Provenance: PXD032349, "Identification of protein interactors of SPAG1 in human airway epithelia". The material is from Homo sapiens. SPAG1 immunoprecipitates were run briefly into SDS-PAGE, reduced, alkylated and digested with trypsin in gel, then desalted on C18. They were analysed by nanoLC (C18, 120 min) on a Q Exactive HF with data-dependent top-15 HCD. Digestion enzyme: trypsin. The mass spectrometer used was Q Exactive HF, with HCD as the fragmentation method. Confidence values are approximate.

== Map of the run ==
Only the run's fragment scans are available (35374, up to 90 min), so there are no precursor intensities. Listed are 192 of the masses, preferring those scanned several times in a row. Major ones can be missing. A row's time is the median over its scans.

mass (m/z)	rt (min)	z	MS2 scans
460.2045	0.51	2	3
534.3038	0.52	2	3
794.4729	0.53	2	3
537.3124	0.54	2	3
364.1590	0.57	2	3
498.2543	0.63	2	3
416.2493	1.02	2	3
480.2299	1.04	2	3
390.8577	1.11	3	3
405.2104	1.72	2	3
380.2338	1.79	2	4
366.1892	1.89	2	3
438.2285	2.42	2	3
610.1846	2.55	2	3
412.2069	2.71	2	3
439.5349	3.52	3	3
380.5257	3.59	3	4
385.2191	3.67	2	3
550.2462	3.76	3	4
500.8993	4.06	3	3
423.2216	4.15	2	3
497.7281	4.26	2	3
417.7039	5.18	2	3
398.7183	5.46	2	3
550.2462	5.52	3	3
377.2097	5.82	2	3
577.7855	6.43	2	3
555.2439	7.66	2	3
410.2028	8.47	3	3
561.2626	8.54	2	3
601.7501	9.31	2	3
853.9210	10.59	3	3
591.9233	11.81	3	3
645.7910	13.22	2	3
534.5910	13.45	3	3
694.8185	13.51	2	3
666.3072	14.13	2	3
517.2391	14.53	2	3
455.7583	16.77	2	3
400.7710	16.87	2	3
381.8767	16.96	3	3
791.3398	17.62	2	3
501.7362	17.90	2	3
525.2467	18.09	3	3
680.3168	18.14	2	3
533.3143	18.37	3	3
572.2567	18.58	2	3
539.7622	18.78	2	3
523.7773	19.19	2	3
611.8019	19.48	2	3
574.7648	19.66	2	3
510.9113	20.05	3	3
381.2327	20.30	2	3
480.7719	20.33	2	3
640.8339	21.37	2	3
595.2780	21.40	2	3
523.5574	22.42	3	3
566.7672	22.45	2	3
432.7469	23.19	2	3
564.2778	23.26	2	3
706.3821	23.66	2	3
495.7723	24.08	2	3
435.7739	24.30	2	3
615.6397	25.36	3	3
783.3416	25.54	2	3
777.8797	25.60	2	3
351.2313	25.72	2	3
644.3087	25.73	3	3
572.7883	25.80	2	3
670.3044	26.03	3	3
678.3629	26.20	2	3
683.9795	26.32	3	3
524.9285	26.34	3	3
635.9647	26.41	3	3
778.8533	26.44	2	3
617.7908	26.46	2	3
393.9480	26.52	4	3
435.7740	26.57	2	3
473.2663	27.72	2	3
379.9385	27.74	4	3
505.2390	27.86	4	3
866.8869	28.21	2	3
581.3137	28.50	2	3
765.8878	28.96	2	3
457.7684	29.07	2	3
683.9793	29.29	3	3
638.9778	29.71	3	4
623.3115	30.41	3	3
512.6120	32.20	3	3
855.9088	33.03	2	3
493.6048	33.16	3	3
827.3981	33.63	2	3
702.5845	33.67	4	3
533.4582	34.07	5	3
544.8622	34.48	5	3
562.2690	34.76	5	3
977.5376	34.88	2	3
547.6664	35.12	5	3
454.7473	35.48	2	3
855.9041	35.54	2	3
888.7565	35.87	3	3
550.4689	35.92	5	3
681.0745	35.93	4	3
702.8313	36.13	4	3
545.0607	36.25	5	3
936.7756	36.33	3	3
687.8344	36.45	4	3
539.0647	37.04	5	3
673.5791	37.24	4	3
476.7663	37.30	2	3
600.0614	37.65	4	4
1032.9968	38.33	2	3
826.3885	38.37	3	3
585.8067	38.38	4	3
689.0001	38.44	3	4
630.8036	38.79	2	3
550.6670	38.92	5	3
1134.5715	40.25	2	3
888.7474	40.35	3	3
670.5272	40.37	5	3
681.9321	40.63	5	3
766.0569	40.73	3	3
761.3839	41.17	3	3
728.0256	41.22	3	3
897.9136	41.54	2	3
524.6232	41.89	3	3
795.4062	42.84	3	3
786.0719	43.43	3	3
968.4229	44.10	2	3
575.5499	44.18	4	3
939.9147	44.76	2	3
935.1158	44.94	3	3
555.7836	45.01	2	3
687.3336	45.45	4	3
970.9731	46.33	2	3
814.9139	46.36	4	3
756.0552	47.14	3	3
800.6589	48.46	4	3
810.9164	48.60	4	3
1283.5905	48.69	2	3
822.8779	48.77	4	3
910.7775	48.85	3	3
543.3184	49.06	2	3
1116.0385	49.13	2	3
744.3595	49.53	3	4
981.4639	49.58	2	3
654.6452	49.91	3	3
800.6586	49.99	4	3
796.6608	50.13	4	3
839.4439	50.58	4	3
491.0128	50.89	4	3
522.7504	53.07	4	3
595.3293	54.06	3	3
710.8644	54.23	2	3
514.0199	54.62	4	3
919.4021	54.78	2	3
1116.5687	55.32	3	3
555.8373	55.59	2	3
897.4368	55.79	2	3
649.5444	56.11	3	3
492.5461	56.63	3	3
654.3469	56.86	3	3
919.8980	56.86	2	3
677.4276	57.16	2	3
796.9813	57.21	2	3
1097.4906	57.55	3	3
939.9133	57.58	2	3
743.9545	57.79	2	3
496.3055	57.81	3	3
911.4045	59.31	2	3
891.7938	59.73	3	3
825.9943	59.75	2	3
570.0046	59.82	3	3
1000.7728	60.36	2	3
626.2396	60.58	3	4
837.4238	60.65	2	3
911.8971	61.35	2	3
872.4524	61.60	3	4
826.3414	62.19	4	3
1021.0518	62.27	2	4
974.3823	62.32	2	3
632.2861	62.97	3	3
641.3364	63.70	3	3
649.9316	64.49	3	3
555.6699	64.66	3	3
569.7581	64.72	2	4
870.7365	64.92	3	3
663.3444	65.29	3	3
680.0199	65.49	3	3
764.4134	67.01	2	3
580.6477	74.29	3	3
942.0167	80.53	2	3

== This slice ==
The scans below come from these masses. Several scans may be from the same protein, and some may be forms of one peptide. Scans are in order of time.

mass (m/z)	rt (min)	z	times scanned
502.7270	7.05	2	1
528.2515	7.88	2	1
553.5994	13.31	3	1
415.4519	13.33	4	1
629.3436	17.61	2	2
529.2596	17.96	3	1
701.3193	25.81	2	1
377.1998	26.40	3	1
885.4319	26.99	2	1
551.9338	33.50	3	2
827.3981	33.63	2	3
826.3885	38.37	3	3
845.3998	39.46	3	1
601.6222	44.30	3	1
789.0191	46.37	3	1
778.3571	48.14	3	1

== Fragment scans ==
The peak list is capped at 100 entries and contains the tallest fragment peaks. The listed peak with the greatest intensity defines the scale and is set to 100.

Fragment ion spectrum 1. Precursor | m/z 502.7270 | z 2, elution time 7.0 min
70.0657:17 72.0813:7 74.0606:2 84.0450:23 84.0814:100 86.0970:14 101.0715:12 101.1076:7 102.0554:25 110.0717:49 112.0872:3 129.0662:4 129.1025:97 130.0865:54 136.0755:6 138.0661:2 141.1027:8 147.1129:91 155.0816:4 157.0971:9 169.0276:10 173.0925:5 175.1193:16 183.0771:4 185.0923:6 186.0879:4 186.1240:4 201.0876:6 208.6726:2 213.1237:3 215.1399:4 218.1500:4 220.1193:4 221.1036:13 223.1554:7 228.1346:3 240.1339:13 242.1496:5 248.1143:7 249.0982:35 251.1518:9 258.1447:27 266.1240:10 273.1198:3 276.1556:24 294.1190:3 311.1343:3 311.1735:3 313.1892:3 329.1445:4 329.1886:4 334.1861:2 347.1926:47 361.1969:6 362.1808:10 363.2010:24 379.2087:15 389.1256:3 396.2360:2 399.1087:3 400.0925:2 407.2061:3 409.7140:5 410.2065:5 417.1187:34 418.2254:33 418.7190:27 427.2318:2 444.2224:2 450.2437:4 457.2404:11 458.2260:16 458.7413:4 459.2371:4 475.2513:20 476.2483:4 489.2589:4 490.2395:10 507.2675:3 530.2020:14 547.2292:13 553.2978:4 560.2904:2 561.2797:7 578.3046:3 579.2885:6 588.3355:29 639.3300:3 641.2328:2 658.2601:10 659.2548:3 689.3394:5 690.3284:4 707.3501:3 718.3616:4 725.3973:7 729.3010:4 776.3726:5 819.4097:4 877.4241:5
Rank 1: C[Trioxidation]QHLQAEK 0.90
From: Myosin-9 (MYH9, P35579)
Peak assignments: E-H2O immonium = 84.0450; K-NH3 immonium = 84.0814; L/I immonium = 86.0970; Q immonium = 101.0715; K immonium = 101.1076; E immonium = 102.0554; H immonium = 110.0717; y1-H2O = 129.1025; y1-NH3 = 130.0865; y1 = 147.1129; AE-CO internal = 173.0925; AE-H2O internal = 183.0771; AE internal = 201.0876; HL-CO internal = 223.1554; LQ internal = 242.1496; HL internal = 251.1518; y2-H2O = 258.1447; QH internal = 266.1240; y2 = 276.1556; QAE-H2O internal = 311.1343; LQA internal = 313.1892; QAE internal = 329.1445; y3 = 347.1926; y6²⁺ = 363.2010; QHL internal = 379.2087; a3 = 389.1256; b3-H2O = 399.1087; b3-NH3 = 400.0925; b3 = 417.1187; y7-H2O²⁺ = 418.2254; y7-NH3²⁺ = 418.7190; y7²⁺ = 427.2318; HLQA internal = 450.2437; y4-H2O = 457.2404; y4-NH3 = 458.2260; y4 = 475.2513; QHLQ internal = 507.2675; b4 = 530.2020; y5 = 588.3355; b5-NH3 = 641.2328; b5 = 658.2601; y6 = 725.3973; b6 = 729.3010

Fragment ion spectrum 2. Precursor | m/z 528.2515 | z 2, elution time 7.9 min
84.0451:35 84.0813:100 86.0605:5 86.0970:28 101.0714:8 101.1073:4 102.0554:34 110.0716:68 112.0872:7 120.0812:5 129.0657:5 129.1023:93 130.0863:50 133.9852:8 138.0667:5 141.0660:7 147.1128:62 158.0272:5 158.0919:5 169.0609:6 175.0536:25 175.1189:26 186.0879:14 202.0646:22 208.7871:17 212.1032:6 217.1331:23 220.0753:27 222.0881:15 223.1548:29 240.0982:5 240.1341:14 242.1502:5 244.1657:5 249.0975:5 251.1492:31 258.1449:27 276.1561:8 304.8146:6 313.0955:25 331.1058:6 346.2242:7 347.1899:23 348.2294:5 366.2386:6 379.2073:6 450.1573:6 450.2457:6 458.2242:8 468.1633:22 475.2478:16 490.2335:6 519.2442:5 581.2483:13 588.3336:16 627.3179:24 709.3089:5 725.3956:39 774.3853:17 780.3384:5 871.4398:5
Compared with scan 1, this peptide measures about 51.05 Da heavier. The peaks in common include scan 1's y1, y2, y3, y4, y5 and y6. Shifted by that mass: scan 1's b3 to 468.1633, b4 to 581.2483, b5 to 709.3089, b6 to 780.3384.
Rank 1: [Acetyl]-C[Carbamidomethyl]QHLQAEK 0.85
From: Myosin-9 (MYH9, P35579)
Peak assignments: E-H2O immonium = 84.0451; K-NH3 immonium = 84.0813; L/I immonium = 86.0970; Q immonium = 101.0714; K immonium = 101.1073; E immonium = 102.0554; H immonium = 110.0716; y1-H2O = 129.1023; y1-NH3 = 130.0863; y1 = 147.1128; a1 = 175.0536; HL-CO internal = 223.1548; LQ internal = 242.1502; HL internal = 251.1492; y2-H2O = 258.1449; y2 = 276.1561; b2-H2O = 313.0955; b2 = 331.1058; y3 = 347.1899; QHL internal = 379.2073; b3-H2O = 450.1573; HLQA internal = 450.2457; y4-NH3 = 458.2242; b3 = 468.1633; y4 = 475.2478; precursor-H2O²⁺ = 519.2442; b4 = 581.2483; y5 = 588.3336; b5 = 709.3089; y6 = 725.3956; b6 = 780.3384

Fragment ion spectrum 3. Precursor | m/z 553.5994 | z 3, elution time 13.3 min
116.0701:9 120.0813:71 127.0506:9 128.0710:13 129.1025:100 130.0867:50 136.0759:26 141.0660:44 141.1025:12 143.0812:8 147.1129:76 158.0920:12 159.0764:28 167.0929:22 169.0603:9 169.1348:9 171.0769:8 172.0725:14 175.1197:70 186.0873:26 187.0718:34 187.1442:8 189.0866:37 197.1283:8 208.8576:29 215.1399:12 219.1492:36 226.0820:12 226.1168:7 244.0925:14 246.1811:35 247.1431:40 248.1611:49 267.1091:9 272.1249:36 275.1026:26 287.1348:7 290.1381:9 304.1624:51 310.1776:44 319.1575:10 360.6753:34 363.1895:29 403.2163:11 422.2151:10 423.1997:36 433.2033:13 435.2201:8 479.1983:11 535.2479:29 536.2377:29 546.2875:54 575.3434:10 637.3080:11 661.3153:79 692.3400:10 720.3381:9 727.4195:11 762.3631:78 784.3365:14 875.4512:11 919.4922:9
Rank 1: [Carbamidomethyl]-NKHEAM[Oxidation]ITDLEER 0.60 / NKH[Carbamidomethyl]EAM[Oxidation]ITDLEER 0.15 / NKHE[Carbamidomethyl]AM[Oxidation]ITDLEER 0.05
From: Myosin-9 (MYH9, P35579)
Peak assignments for the first candidate: y1-NH3 = 158.0920; b1 = 172.0725; y1 = 175.1197; y2-NH3 = 287.1348; y2 = 304.1624; b5²⁺ = 319.1575; y3 = 433.2033; y4 = 546.2875; b5 = 637.3080; y5 = 661.3153; y6 = 762.3631; b6 = 784.3365; y7 = 875.4512

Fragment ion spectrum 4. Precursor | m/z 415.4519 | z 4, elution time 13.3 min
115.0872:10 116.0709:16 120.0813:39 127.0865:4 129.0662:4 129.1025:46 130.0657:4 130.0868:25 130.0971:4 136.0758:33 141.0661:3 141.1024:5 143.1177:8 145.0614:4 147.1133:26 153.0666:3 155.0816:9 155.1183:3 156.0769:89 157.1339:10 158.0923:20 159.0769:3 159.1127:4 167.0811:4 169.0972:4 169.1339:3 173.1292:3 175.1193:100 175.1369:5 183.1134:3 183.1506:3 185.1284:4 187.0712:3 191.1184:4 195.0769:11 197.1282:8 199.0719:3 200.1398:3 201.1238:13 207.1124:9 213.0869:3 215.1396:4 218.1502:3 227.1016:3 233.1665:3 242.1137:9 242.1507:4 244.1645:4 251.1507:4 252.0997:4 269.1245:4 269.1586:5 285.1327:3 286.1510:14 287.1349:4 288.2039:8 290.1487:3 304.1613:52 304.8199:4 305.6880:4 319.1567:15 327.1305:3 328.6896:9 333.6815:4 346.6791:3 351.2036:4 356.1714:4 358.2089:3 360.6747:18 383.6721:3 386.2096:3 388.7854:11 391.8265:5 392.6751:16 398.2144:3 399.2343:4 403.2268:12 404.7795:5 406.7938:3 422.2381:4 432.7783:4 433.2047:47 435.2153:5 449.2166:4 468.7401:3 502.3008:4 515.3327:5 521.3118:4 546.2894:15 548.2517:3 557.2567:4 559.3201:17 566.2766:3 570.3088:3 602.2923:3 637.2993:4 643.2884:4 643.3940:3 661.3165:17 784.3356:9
Rank 1: [Carbamidomethyl]-NKHEAM[Oxidation]ITDLEER 0.35 / NKH[Carbamidomethyl]EAM[Oxidation]ITDLEER 0.25 / NK[Carbamidomethyl]HEAM[Oxidation]ITDLEER 0.10 / NKHE[Carbamidomethyl]AM[Oxidation]ITDLEER 0.05
From: Myosin-9 (MYH9, P35579), if the peptide is right
Peak assignments for the first candidate: y1-NH3 = 158.0923; y1 = 175.1193; y2-H2O = 286.1510; y2-NH3 = 287.1349; y2 = 304.1613; b5²⁺ = 319.1567; b6-H2O²⁺ = 383.6721; b6²⁺ = 392.6751; y3 = 433.2047; b7²⁺ = 449.2166; y4 = 546.2894; b9²⁺ = 557.2567; y5 = 661.3165; b6 = 784.3356

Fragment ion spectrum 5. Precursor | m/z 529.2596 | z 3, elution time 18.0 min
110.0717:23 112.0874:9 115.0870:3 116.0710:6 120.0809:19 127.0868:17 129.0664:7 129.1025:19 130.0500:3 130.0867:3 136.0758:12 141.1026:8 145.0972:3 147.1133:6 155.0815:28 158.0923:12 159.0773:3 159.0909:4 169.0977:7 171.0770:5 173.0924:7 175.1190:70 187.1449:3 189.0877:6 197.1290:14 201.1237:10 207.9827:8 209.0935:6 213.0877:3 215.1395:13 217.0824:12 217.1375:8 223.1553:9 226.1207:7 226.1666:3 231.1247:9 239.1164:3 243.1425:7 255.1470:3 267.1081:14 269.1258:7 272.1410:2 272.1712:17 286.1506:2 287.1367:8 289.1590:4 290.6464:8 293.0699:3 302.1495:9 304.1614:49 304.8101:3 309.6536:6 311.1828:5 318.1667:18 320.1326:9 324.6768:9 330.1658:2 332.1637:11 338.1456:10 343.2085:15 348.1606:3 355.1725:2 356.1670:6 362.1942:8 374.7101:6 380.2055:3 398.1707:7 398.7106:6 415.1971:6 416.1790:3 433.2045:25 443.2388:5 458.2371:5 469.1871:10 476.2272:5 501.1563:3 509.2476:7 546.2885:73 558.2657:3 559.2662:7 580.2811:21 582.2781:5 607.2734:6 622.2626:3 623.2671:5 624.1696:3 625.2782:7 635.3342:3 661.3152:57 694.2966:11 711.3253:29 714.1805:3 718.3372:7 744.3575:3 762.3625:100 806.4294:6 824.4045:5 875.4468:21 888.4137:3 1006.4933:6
Rank 1: NKHEAMITDLEER 0.99
From: Myosin-9 (MYH9, P35579)
Peak assignments: H immonium = 110.0717; R-NH3 immonium = 112.0874; y1-NH3 = 158.0923; y1 = 175.1190; IT-CO internal = 187.1449; TD-CO internal = 189.0877; IT-H2O internal = 197.1290; IT internal = 215.1395; TD internal = 217.0824; b2-NH3 = 226.1207; HE-CO internal = 239.1164; b2 = 243.1425; HE internal = 267.1081; y2-H2O = 286.1506; y2-NH3 = 287.1367; b5²⁺ = 290.6464; y2 = 304.1614; HEA-H2O internal = 320.1326; ITD internal = 330.1658; HEA internal = 338.1456; b6²⁺ = 356.1670; b3-H2O = 362.1942; b3 = 380.2055; y3-H2O = 415.1971; y3-NH3 = 416.1790; y3 = 433.2045; HEAM internal = 469.1871; b4 = 509.2476; y4 = 546.2885; b5 = 580.2811; y5 = 661.3152; b6-NH3 = 694.2966; b6 = 711.3253; y6-H2O = 744.3575; y6 = 762.3625; b7 = 824.4045; y7 = 875.4468; y8 = 1006.4933

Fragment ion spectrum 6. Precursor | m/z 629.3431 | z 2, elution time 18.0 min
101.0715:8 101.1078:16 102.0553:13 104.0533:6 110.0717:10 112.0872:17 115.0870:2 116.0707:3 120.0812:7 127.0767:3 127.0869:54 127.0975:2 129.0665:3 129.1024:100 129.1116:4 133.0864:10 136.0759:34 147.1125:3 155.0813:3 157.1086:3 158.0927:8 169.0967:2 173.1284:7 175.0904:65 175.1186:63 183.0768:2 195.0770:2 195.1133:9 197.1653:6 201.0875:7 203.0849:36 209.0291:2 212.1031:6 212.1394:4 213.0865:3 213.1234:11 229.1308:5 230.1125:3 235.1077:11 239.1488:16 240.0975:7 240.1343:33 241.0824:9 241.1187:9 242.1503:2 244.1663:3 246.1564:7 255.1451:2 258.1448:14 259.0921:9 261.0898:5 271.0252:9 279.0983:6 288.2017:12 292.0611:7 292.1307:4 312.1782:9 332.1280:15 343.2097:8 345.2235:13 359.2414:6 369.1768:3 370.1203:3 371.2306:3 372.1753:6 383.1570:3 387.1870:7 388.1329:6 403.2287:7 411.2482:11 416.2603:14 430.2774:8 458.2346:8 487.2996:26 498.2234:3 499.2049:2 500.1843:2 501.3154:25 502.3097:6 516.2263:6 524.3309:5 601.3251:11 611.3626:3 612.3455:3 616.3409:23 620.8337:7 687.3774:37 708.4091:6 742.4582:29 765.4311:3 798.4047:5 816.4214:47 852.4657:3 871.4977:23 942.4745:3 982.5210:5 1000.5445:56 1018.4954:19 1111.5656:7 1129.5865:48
Rank 1: KEEELQAALAR 0.99
From: Myosin-9 (MYH9, P35579) (or a close relative)
Peak assignments: Q immonium = 101.0715; a1 = 101.1078; E immonium = 102.0553; R-NH3 immonium = 112.0872; y1-H2O = 157.1086; y1-NH3 = 158.0927; y1 = 175.1186; y2-NH3 = 229.1308; b2-H2O = 240.1343; b2-NH3 = 241.1187; y2 = 246.1564; b2 = 258.1448; y3 = 359.2414; b3-H2O = 369.1768; EEL internal = 372.1753; b3 = 387.1870; EEE internal = 388.1329; y4 = 430.2774; b4-H2O = 498.2234; b4-NH3 = 499.2049; y5 = 501.3154; b4 = 516.2263; y6-NH3 = 612.3455; precursor-NH3²⁺ = 620.8337; y7 = 742.4582; y8 = 871.4977; y9 = 1000.5445; y10-H2O = 1111.5656; y10 = 1129.5865

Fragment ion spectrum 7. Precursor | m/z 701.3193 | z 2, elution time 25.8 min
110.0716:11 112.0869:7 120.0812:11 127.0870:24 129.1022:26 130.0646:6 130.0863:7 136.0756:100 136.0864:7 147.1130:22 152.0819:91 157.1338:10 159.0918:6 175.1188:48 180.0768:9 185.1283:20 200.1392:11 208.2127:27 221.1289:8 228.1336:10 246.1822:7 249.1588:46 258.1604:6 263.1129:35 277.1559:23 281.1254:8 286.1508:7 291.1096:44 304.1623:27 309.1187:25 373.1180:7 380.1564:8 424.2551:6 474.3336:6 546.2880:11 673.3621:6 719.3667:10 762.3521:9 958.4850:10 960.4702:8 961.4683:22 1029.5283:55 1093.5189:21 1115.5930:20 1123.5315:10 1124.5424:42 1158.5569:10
Against scan 5, the neutral mass is about 184.13 Da lighter. The peaks in common include that scan's y1, y2 and y4.
Rank 1: [Acetyl]-HEAM[Oxidation]ITDLEER 0.90
From: Myosin-9 (MYH9, P35579)
Peak assignments: H immonium = 110.0716; R-NH3 immonium = 112.0869; a1 = 152.0819; y1 = 175.1188; b1 = 180.0768; a2 = 281.1254; y2-H2O = 286.1508; b2-H2O = 291.1096; y2 = 304.1623; b2 = 309.1187; b3 = 380.1564; y4 = 546.2880; y8-CH4SO = 958.4850; y9 = 1093.5189; y10-CH4SO = 1158.5569

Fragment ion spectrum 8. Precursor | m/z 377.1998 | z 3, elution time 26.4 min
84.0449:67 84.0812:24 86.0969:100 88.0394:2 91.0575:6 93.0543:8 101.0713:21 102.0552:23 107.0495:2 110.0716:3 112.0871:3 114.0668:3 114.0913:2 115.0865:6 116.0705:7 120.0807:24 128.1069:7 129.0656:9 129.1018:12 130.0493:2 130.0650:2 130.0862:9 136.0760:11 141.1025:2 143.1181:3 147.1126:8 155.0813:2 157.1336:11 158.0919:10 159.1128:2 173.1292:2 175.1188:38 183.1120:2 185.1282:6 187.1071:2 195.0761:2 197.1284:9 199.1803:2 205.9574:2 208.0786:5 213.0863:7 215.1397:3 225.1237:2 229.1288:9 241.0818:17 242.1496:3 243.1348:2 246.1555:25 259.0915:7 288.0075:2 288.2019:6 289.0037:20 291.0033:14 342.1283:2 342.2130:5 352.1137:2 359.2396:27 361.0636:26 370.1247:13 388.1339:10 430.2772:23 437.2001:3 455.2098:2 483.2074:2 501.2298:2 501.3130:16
Relative to scan 6, the neutral mass is about 128.09 Da lighter. Recurring here: scan 6's y1, y2, y3, y4 and y5. Shifted by that mass: scan 6's b3 to 259.0915 (b2 here), b4 to 388.1339 (b3 here).
Rank 1: EEELQAALAR 0.99
From: Myosin-9 (MYH9, P35579) (or a close relative)
Peak assignments: E-H2O immonium = 84.0449; L/I immonium = 86.0969; Q immonium = 101.0713; a1 = 102.0552; R-NH3 immonium = 112.0871; AL-CO internal = 157.1336; y1-NH3 = 158.0919; y1 = 175.1188; AL internal = 185.1282; EL-CO internal = 215.1397; EL-H2O internal = 225.1237; y2-NH3 = 229.1288; b2-H2O = 241.0818; LQ internal = 242.1496; EL internal = 243.1348; y2 = 246.1555; b2 = 259.0915; y3-NH3 = 342.2130; y3 = 359.2396; b3-H2O = 370.1247; b3 = 388.1339; y4 = 430.2772; b4-H2O = 483.2074; y5 = 501.3130

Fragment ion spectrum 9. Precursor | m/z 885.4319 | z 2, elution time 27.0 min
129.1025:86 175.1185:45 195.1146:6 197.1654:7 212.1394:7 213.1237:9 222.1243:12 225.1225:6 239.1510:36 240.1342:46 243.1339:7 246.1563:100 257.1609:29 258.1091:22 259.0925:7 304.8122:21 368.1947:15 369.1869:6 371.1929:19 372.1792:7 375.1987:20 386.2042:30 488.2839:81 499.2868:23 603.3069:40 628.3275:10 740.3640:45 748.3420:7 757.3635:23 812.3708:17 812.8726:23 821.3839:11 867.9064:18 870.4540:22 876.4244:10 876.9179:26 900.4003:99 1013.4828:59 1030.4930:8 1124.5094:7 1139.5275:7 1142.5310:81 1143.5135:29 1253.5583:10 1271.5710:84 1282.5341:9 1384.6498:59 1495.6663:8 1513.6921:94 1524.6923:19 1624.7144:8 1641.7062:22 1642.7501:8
Rank 1: KQELEEIC[Carbamidomethyl]HDLEAR 0.99
From: Myosin-9 (MYH9, P35579)
Peak assignments: y1 = 175.1185; EL-H2O internal = 225.1225; b2-H2O = 239.1510; b2-NH3 = 240.1342; EL internal = 243.1339; y2 = 246.1563; b2 = 257.1609; QE internal = 258.1091; EE internal = 259.0925; b3-H2O = 368.1947; QEL internal = 371.1929; ELE internal = 372.1792; y3 = 375.1987; b3 = 386.2042; y4 = 488.2839; b4 = 499.2868; y5 = 603.3069; b5 = 628.3275; y6 = 740.3640; y12-H2O²⁺ = 748.3420; b6 = 757.3635; y13-H2O²⁺ = 812.3708; y13-NH3²⁺ = 812.8726; y13²⁺ = 821.3839; b7 = 870.4540; precursor-H2O²⁺ = 876.4244; precursor-NH3²⁺ = 876.9179; y7 = 900.4003; y8 = 1013.4828; b8 = 1030.4930; y9-H2O = 1124.5094; y9 = 1142.5310; y10-H2O = 1253.5583; y10 = 1271.5710; y11 = 1384.6498; y12-H2O = 1495.6663; y12 = 1513.6921; b12 = 1524.6923; y13-NH3 = 1624.7144

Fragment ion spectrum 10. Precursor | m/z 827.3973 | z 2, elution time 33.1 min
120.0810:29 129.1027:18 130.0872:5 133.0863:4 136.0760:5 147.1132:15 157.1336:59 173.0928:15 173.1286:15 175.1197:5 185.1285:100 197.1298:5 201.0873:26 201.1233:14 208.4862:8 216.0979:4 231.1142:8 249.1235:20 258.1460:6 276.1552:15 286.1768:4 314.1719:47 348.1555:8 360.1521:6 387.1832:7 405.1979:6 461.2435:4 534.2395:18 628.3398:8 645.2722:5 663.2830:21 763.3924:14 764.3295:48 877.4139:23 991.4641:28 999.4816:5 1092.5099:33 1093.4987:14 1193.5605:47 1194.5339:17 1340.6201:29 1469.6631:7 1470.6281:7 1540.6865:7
Rank 1: IAEFTTNLTEEEEK 0.99
From: Myosin-9 (MYH9, P35579)
Peak assignments: F immonium = 120.0810; y1-H2O = 129.1027; y1-NH3 = 130.0872; y1 = 147.1132; a2 = 157.1336; AE-CO internal = 173.0928; b2 = 185.1285; AE internal = 201.0873; TN internal = 216.0979; FT-H2O internal = 231.1142; FT internal = 249.1235; y2-H2O = 258.1460; y2 = 276.1552; a3 = 286.1768; b3 = 314.1719; AEF internal = 348.1555; y3-H2O = 387.1832; y3 = 405.1979; b4 = 461.2435; y4 = 534.2395; y5-H2O = 645.2722; y5 = 663.2830; y6 = 764.3295; y7 = 877.4139; y8 = 991.4641; y9 = 1092.5099; y10 = 1193.5605; y11 = 1340.6201; y12 = 1469.6631; y13 = 1540.6865

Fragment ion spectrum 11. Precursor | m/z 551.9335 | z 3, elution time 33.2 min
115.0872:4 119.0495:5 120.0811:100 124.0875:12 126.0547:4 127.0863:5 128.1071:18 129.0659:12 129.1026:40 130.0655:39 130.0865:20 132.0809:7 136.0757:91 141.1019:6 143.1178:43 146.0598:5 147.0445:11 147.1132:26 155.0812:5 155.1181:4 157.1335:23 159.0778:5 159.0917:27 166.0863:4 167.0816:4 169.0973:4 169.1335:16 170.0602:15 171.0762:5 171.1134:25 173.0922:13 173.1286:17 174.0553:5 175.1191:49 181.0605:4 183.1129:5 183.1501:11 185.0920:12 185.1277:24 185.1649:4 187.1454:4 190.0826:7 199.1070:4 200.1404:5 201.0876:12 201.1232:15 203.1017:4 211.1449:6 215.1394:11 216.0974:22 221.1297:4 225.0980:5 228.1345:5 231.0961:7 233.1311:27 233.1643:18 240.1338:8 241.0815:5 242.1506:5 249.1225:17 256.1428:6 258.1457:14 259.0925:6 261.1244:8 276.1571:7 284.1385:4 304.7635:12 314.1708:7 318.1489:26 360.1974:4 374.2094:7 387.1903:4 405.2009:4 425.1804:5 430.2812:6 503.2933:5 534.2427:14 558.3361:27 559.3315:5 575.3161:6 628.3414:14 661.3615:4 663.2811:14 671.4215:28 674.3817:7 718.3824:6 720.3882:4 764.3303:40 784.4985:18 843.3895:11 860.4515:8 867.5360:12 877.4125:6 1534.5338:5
Same neutral mass as scan 10, at another charge and at about the same time. Shared peaks include scan 10's b3, y1, y2, y3, y4, y5, y6 and y7.
Rank 1: IAEFTTNLTEEEEK 0.99
From: Myosin-9 (MYH9, P35579)
Peak assignments: F immonium = 120.0811; y1-H2O = 129.1026; y2-NH3²⁺ = 130.0655; y1-NH3 = 130.0865; y1 = 147.1132; a2 = 157.1335; b2 = 185.1277; y3²⁺ = 203.1017; y2-H2O = 258.1457; y2 = 276.1571; b3 = 314.1708; y3-H2O = 387.1903; y3 = 405.2009; y4 = 534.2427; y5 = 663.2811; y6 = 764.3303; y7 = 877.4125

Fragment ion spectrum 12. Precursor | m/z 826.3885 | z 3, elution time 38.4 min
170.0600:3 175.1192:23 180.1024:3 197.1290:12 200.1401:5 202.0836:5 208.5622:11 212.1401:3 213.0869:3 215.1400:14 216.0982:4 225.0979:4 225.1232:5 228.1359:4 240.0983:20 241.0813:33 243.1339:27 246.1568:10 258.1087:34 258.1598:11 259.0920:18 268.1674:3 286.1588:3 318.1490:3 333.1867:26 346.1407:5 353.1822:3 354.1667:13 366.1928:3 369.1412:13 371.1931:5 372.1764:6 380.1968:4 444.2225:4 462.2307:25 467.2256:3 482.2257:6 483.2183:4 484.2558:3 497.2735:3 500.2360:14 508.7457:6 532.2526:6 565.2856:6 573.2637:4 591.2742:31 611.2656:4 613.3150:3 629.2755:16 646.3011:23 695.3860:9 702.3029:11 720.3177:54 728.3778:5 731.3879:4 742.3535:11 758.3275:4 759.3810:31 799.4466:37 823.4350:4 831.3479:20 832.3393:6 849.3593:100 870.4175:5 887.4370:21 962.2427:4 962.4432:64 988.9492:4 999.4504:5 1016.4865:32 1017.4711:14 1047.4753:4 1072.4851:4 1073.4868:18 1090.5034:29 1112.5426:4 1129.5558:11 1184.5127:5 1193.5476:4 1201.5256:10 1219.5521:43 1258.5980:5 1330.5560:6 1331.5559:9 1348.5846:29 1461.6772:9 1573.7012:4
Rank 1: KM[Oxidation]QQNIQELEEQLEEEESAR 0.99
From: Myosin-9 (MYH9, P35579)
Peak assignments: y1 = 175.1192; NI-CO internal = 200.1401; b2-CH4SO = 212.1401; EL-CO internal = 215.1400; EL-H2O internal = 225.1232; NI internal = 228.1359; QE-H2O internal = 240.0983; EE-H2O internal = 241.0813; EL internal = 243.1339; y2 = 246.1568; QE internal = 258.1087; EE internal = 259.0920; y3 = 333.1867; ELE-H2O internal = 354.1667; b6-H2O²⁺ = 371.1931; ELE internal = 372.1764; b6²⁺ = 380.1968; b7²⁺ = 444.2225; y4 = 462.2307; b8-NH3²⁺ = 500.2360; b8²⁺ = 508.7457; b4 = 532.2526; b9²⁺ = 565.2856; y5-H2O = 573.2637; y5 = 591.2742; b5-NH3 = 629.2755; b5 = 646.3011; b6-CH4SO = 695.3860; y6-H2O = 702.3029; y6 = 720.3177; a6 = 731.3879; b6-NH3 = 742.3535; b6 = 759.3810; y7-H2O = 831.3479; y7-NH3 = 832.3393; y7 = 849.3593; b7-NH3 = 870.4175; b7 = 887.4370; y8 = 962.4432; b8-NH3 = 999.4504; b8 = 1016.4865; y9-H2O = 1072.4851; y9-NH3 = 1073.4868; y9 = 1090.5034; b9-NH3 = 1112.5426; b9 = 1129.5558; y10-H2O = 1201.5256; y10 = 1219.5521; b10 = 1258.5980; y11-H2O = 1330.5560; y11-NH3 = 1331.5559; y11 = 1348.5846; y12 = 1461.6772; y13-NH3 = 1573.7012

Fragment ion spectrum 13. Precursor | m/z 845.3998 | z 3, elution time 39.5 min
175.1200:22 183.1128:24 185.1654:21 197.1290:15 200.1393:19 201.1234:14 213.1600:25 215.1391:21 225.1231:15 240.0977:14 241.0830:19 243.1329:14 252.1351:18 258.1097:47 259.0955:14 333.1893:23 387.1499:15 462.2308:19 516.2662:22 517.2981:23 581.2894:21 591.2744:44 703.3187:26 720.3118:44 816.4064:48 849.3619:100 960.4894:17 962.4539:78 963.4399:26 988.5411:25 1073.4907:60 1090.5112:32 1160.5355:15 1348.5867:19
Rank 1: [Carbamidomethyl]-KM[Oxidation]QQNIQELEEQLEEEESAR 0.35
From: Myosin-9 (MYH9, P35579), if the peptide is right
Peak assignments: y1 = 175.1200; EL-CO internal = 215.1391; EL-H2O internal = 225.1231; QE-H2O internal = 240.0977; EE-H2O internal = 241.0830; EL internal = 243.1329; QE internal = 258.1097; EE internal = 259.0955; y3 = 333.1893; EEQ internal = 387.1499; y4 = 462.2308; y5 = 591.2744; b5 = 703.3187; y6 = 720.3118; b6 = 816.4064; y7 = 849.3619; y8 = 962.4539; b15-H2O²⁺ = 963.4399; b8 = 1073.4907; y9 = 1090.5112; y11 = 1348.5867

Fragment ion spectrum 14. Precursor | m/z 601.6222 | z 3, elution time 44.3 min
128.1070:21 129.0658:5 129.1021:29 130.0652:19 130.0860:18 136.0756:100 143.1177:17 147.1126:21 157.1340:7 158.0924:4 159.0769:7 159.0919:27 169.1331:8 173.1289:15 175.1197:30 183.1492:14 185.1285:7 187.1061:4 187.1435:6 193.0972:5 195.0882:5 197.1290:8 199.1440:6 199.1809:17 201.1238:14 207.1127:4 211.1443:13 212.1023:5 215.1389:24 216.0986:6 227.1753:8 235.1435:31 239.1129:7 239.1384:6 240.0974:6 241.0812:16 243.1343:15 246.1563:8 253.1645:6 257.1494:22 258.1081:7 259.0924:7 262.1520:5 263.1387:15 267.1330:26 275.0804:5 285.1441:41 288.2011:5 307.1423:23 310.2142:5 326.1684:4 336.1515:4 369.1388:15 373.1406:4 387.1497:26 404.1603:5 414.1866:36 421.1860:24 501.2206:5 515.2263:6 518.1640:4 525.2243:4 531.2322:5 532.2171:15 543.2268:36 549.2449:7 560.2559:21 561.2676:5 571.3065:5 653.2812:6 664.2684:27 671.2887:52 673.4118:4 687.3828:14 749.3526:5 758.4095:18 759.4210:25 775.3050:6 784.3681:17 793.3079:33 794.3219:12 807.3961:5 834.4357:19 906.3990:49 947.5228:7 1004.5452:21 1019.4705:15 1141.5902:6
Rank 1: [Acetyl]-LEEEQIILEDQNC[Carbamidomethyl]K 0.90
From: Myosin-9 (MYH9, P35579)
Peak assignments: a1 = 128.1070; y1-H2O = 129.1021; y1-NH3 = 130.0860; y1 = 147.1126; a2 = 257.1494; b2-H2O = 267.1330; b2 = 285.1441; y2 = 307.1423; EEQ-H2O internal = 369.1388; EEQ internal = 387.1497; y3-NH3 = 404.1603; b3 = 414.1866; y3 = 421.1860; DQNC[Carbamidomethyl] internal = 518.1640; b4-H2O = 525.2243; y4-H2O = 531.2322; y4-NH3 = 532.2171; b4 = 543.2268; y4 = 549.2449; b5-H2O = 653.2812; y5 = 664.2684; b5 = 671.2887; y6-H2O = 775.3050; b6 = 784.3681; y6 = 793.3079; y7 = 906.3990; y8 = 1019.4705

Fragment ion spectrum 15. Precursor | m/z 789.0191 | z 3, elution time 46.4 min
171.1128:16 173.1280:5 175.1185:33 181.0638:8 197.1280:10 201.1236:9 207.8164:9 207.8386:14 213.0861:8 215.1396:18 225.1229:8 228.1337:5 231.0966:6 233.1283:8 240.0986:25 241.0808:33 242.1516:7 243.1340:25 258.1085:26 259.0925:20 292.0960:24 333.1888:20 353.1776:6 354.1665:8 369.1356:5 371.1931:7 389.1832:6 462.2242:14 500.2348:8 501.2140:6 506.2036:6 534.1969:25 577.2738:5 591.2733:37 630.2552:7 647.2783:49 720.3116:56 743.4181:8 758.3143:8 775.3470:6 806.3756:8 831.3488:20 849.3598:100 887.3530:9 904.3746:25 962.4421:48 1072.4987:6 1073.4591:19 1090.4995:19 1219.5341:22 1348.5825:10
Compared with scan 12, this peptide measures about 112.11 Da lighter. The peaks in common include that scan's y4, y5, y6, y7, y8, y9, y10 and y11. Shifted by that mass: scan 12's b5 to 534.1969 (b4 here), b6 to 647.2783 (b5 here), b7 to 775.3470 (b6 here), b8 to 904.3746 (b7 here).
Rank 1: M[Dioxidation]QQNIQELEEQLEEEESAR 0.90
From: Myosin-9 (MYH9, P35579)
Peak assignments: y1 = 175.1185; EL-CO internal = 215.1396; EL-H2O internal = 225.1229; NI internal = 228.1337; EE-CO internal = 231.0966; QE-H2O internal = 240.0986; EE-H2O internal = 241.0808; IQ internal = 242.1516; EL internal = 243.1340; QE internal = 258.1085; EE internal = 259.0925; b2 = 292.0960; y3 = 333.1888; IQE internal = 371.1931; y4 = 462.2242; QELE internal = 500.2348; a4 = 506.2036; b4 = 534.1969; y5 = 591.2733; b5-NH3 = 630.2552; b5 = 647.2783; y6 = 720.3116; b6-NH3 = 758.3143; b6 = 775.3470; y7-H2O = 831.3488; y7 = 849.3598; b7-NH3 = 887.3530; b7 = 904.3746; y8 = 962.4421; y9-H2O = 1072.4987; y9-NH3 = 1073.4591; y9 = 1090.4995; y10 = 1219.5341; y11 = 1348.5825

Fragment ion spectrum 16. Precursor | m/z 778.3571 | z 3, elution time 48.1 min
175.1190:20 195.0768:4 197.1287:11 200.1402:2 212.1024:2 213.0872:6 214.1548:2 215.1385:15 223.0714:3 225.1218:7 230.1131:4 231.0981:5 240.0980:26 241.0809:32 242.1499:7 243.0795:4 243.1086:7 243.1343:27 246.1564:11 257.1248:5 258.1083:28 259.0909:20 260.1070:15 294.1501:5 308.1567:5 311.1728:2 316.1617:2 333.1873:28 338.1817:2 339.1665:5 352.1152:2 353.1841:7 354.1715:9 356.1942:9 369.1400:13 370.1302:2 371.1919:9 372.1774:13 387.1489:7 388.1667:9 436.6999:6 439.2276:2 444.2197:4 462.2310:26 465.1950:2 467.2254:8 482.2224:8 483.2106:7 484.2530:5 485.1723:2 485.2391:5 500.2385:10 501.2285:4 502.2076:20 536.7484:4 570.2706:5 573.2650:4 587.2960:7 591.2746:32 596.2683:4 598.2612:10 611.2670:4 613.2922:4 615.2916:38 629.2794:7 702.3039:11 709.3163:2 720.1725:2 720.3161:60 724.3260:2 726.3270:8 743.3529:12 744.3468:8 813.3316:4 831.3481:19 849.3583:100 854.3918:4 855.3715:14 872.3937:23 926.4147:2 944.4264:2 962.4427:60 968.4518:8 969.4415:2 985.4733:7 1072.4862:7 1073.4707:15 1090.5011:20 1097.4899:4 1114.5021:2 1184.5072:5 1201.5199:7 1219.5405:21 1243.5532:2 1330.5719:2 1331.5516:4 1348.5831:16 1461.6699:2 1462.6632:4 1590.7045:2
Compared with scan 15, this peptide measures about 31.99 Da lighter. The peaks in common include that scan's y4, y5, y6, y7, y8, y9, y10 and y11. Moved by the same mass: that scan's b2 to 260.1070, b4 to 502.2076, b5 to 615.2916, b6 to 743.3529, b7 to 872.3937.
Rank 1: MQQNIQELEEQLEEEESAR 0.99
From: Myosin-9 (MYH9, P35579)
Peak assignments: y1 = 175.1190; IQ-CO internal = 214.1548; EL-CO internal = 215.1385; EL-H2O internal = 225.1218; QE-CO internal = 230.1131; EE-CO internal = 231.0981; QE-H2O internal = 240.0980; EE-H2O internal = 241.0809; IQ internal = 242.1499; b2-NH3 = 243.0795; QN internal = 243.1086; EL internal = 243.1343; y2 = 246.1564; QQ internal = 257.1248; QE internal = 258.1083; EE internal = 259.0909; b2 = 260.1070; y3-NH3 = 316.1617; y3 = 333.1873; IQE-H2O internal = 353.1841; QNI internal = 356.1942; EEQ-H2O internal = 369.1400; IQE internal = 371.1919; ELE internal = 372.1774; EEQ internal = 387.1489; b3 = 388.1667; y4-H2O = 444.2197; y4 = 462.2310; QQNI internal = 484.2530; NIQE internal = 485.2391; QELE internal = 500.2385; b4 = 502.2076; y9-H2O²⁺ = 536.7484; y5-H2O = 573.2650; a5 = 587.2960; y5 = 591.2746; b5-NH3 = 598.2612; b5 = 615.2916; y6-H2O = 702.3039; y6 = 720.3161; b6-NH3 = 726.3270; b6 = 743.3529; y7-H2O = 831.3481; y7 = 849.3583; b7-H2O = 854.3918; b7-NH3 = 855.3715; b7 = 872.3937; y8-H2O = 944.4264; y8 = 962.4427; b8-NH3 = 968.4518; b8 = 985.4733; y9-H2O = 1072.4862; y9-NH3 = 1073.4707; y9 = 1090.5011; b9-NH3 = 1097.4899; y10-H2O = 1201.5199; y10 = 1219.5405; b10 = 1243.5532; y11-H2O = 1330.5719; y11-NH3 = 1331.5516; y11 = 1348.5831; y12 = 1461.6699; y13 = 1590.7045

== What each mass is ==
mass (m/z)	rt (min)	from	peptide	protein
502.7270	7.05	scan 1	C[Trioxidation]QHLQAEK	MYH9
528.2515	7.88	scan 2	[Acetyl]-C[Carbamidomethyl]QHLQAEK	MYH9
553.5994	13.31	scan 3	[Carbamidomethyl]-NKHEAM[Oxidation]ITDLEER (site uncertain)	MYH9
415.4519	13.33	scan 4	[Carbamidomethyl]-NKHEAM[Oxidation]ITDLEER (only a guess)	MYH9, if the peptide is right
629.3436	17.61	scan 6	KEEELQAALAR	MYH9 (or a close relative)
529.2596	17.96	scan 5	NKHEAMITDLEER	MYH9
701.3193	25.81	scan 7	[Acetyl]-HEAM[Oxidation]ITDLEER	MYH9
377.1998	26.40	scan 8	EEELQAALAR	MYH9 (or a close relative)
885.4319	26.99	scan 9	KQELEEIC[Carbamidomethyl]HDLEAR	MYH9
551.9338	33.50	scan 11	IAEFTTNLTEEEEK	MYH9
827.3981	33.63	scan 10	IAEFTTNLTEEEEK	MYH9
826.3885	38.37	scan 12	KM[Oxidation]QQNIQELEEQLEEEESAR	MYH9
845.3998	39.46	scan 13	[Carbamidomethyl]-KM[Oxidation]QQNIQELEEQLEEEESAR (only a guess)	MYH9, if the peptide is right
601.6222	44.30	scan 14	[Acetyl]-LEEEQIILEDQNC[Carbamidomethyl]K	MYH9
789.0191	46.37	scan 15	M[Dioxidation]QQNIQELEEQLEEEESAR	MYH9
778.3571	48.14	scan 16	MQQNIQELEEQLEEEESAR	MYH9

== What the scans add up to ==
- Scans 1, 2, 3, 5, 6, 7, 8, 9, 10, 11, 12, 14, 15 and 16: 10 peptides of Myosin-9 (MYH9, P35579). These scans cover residues 910-923, 931-938, 940-959, 976-989, 1001-1014, 1023-1035 and 1081-1091 of its 1960 residues. 2 of the peptides could also come from a close relative. Scans 4 and 13 may belong here too.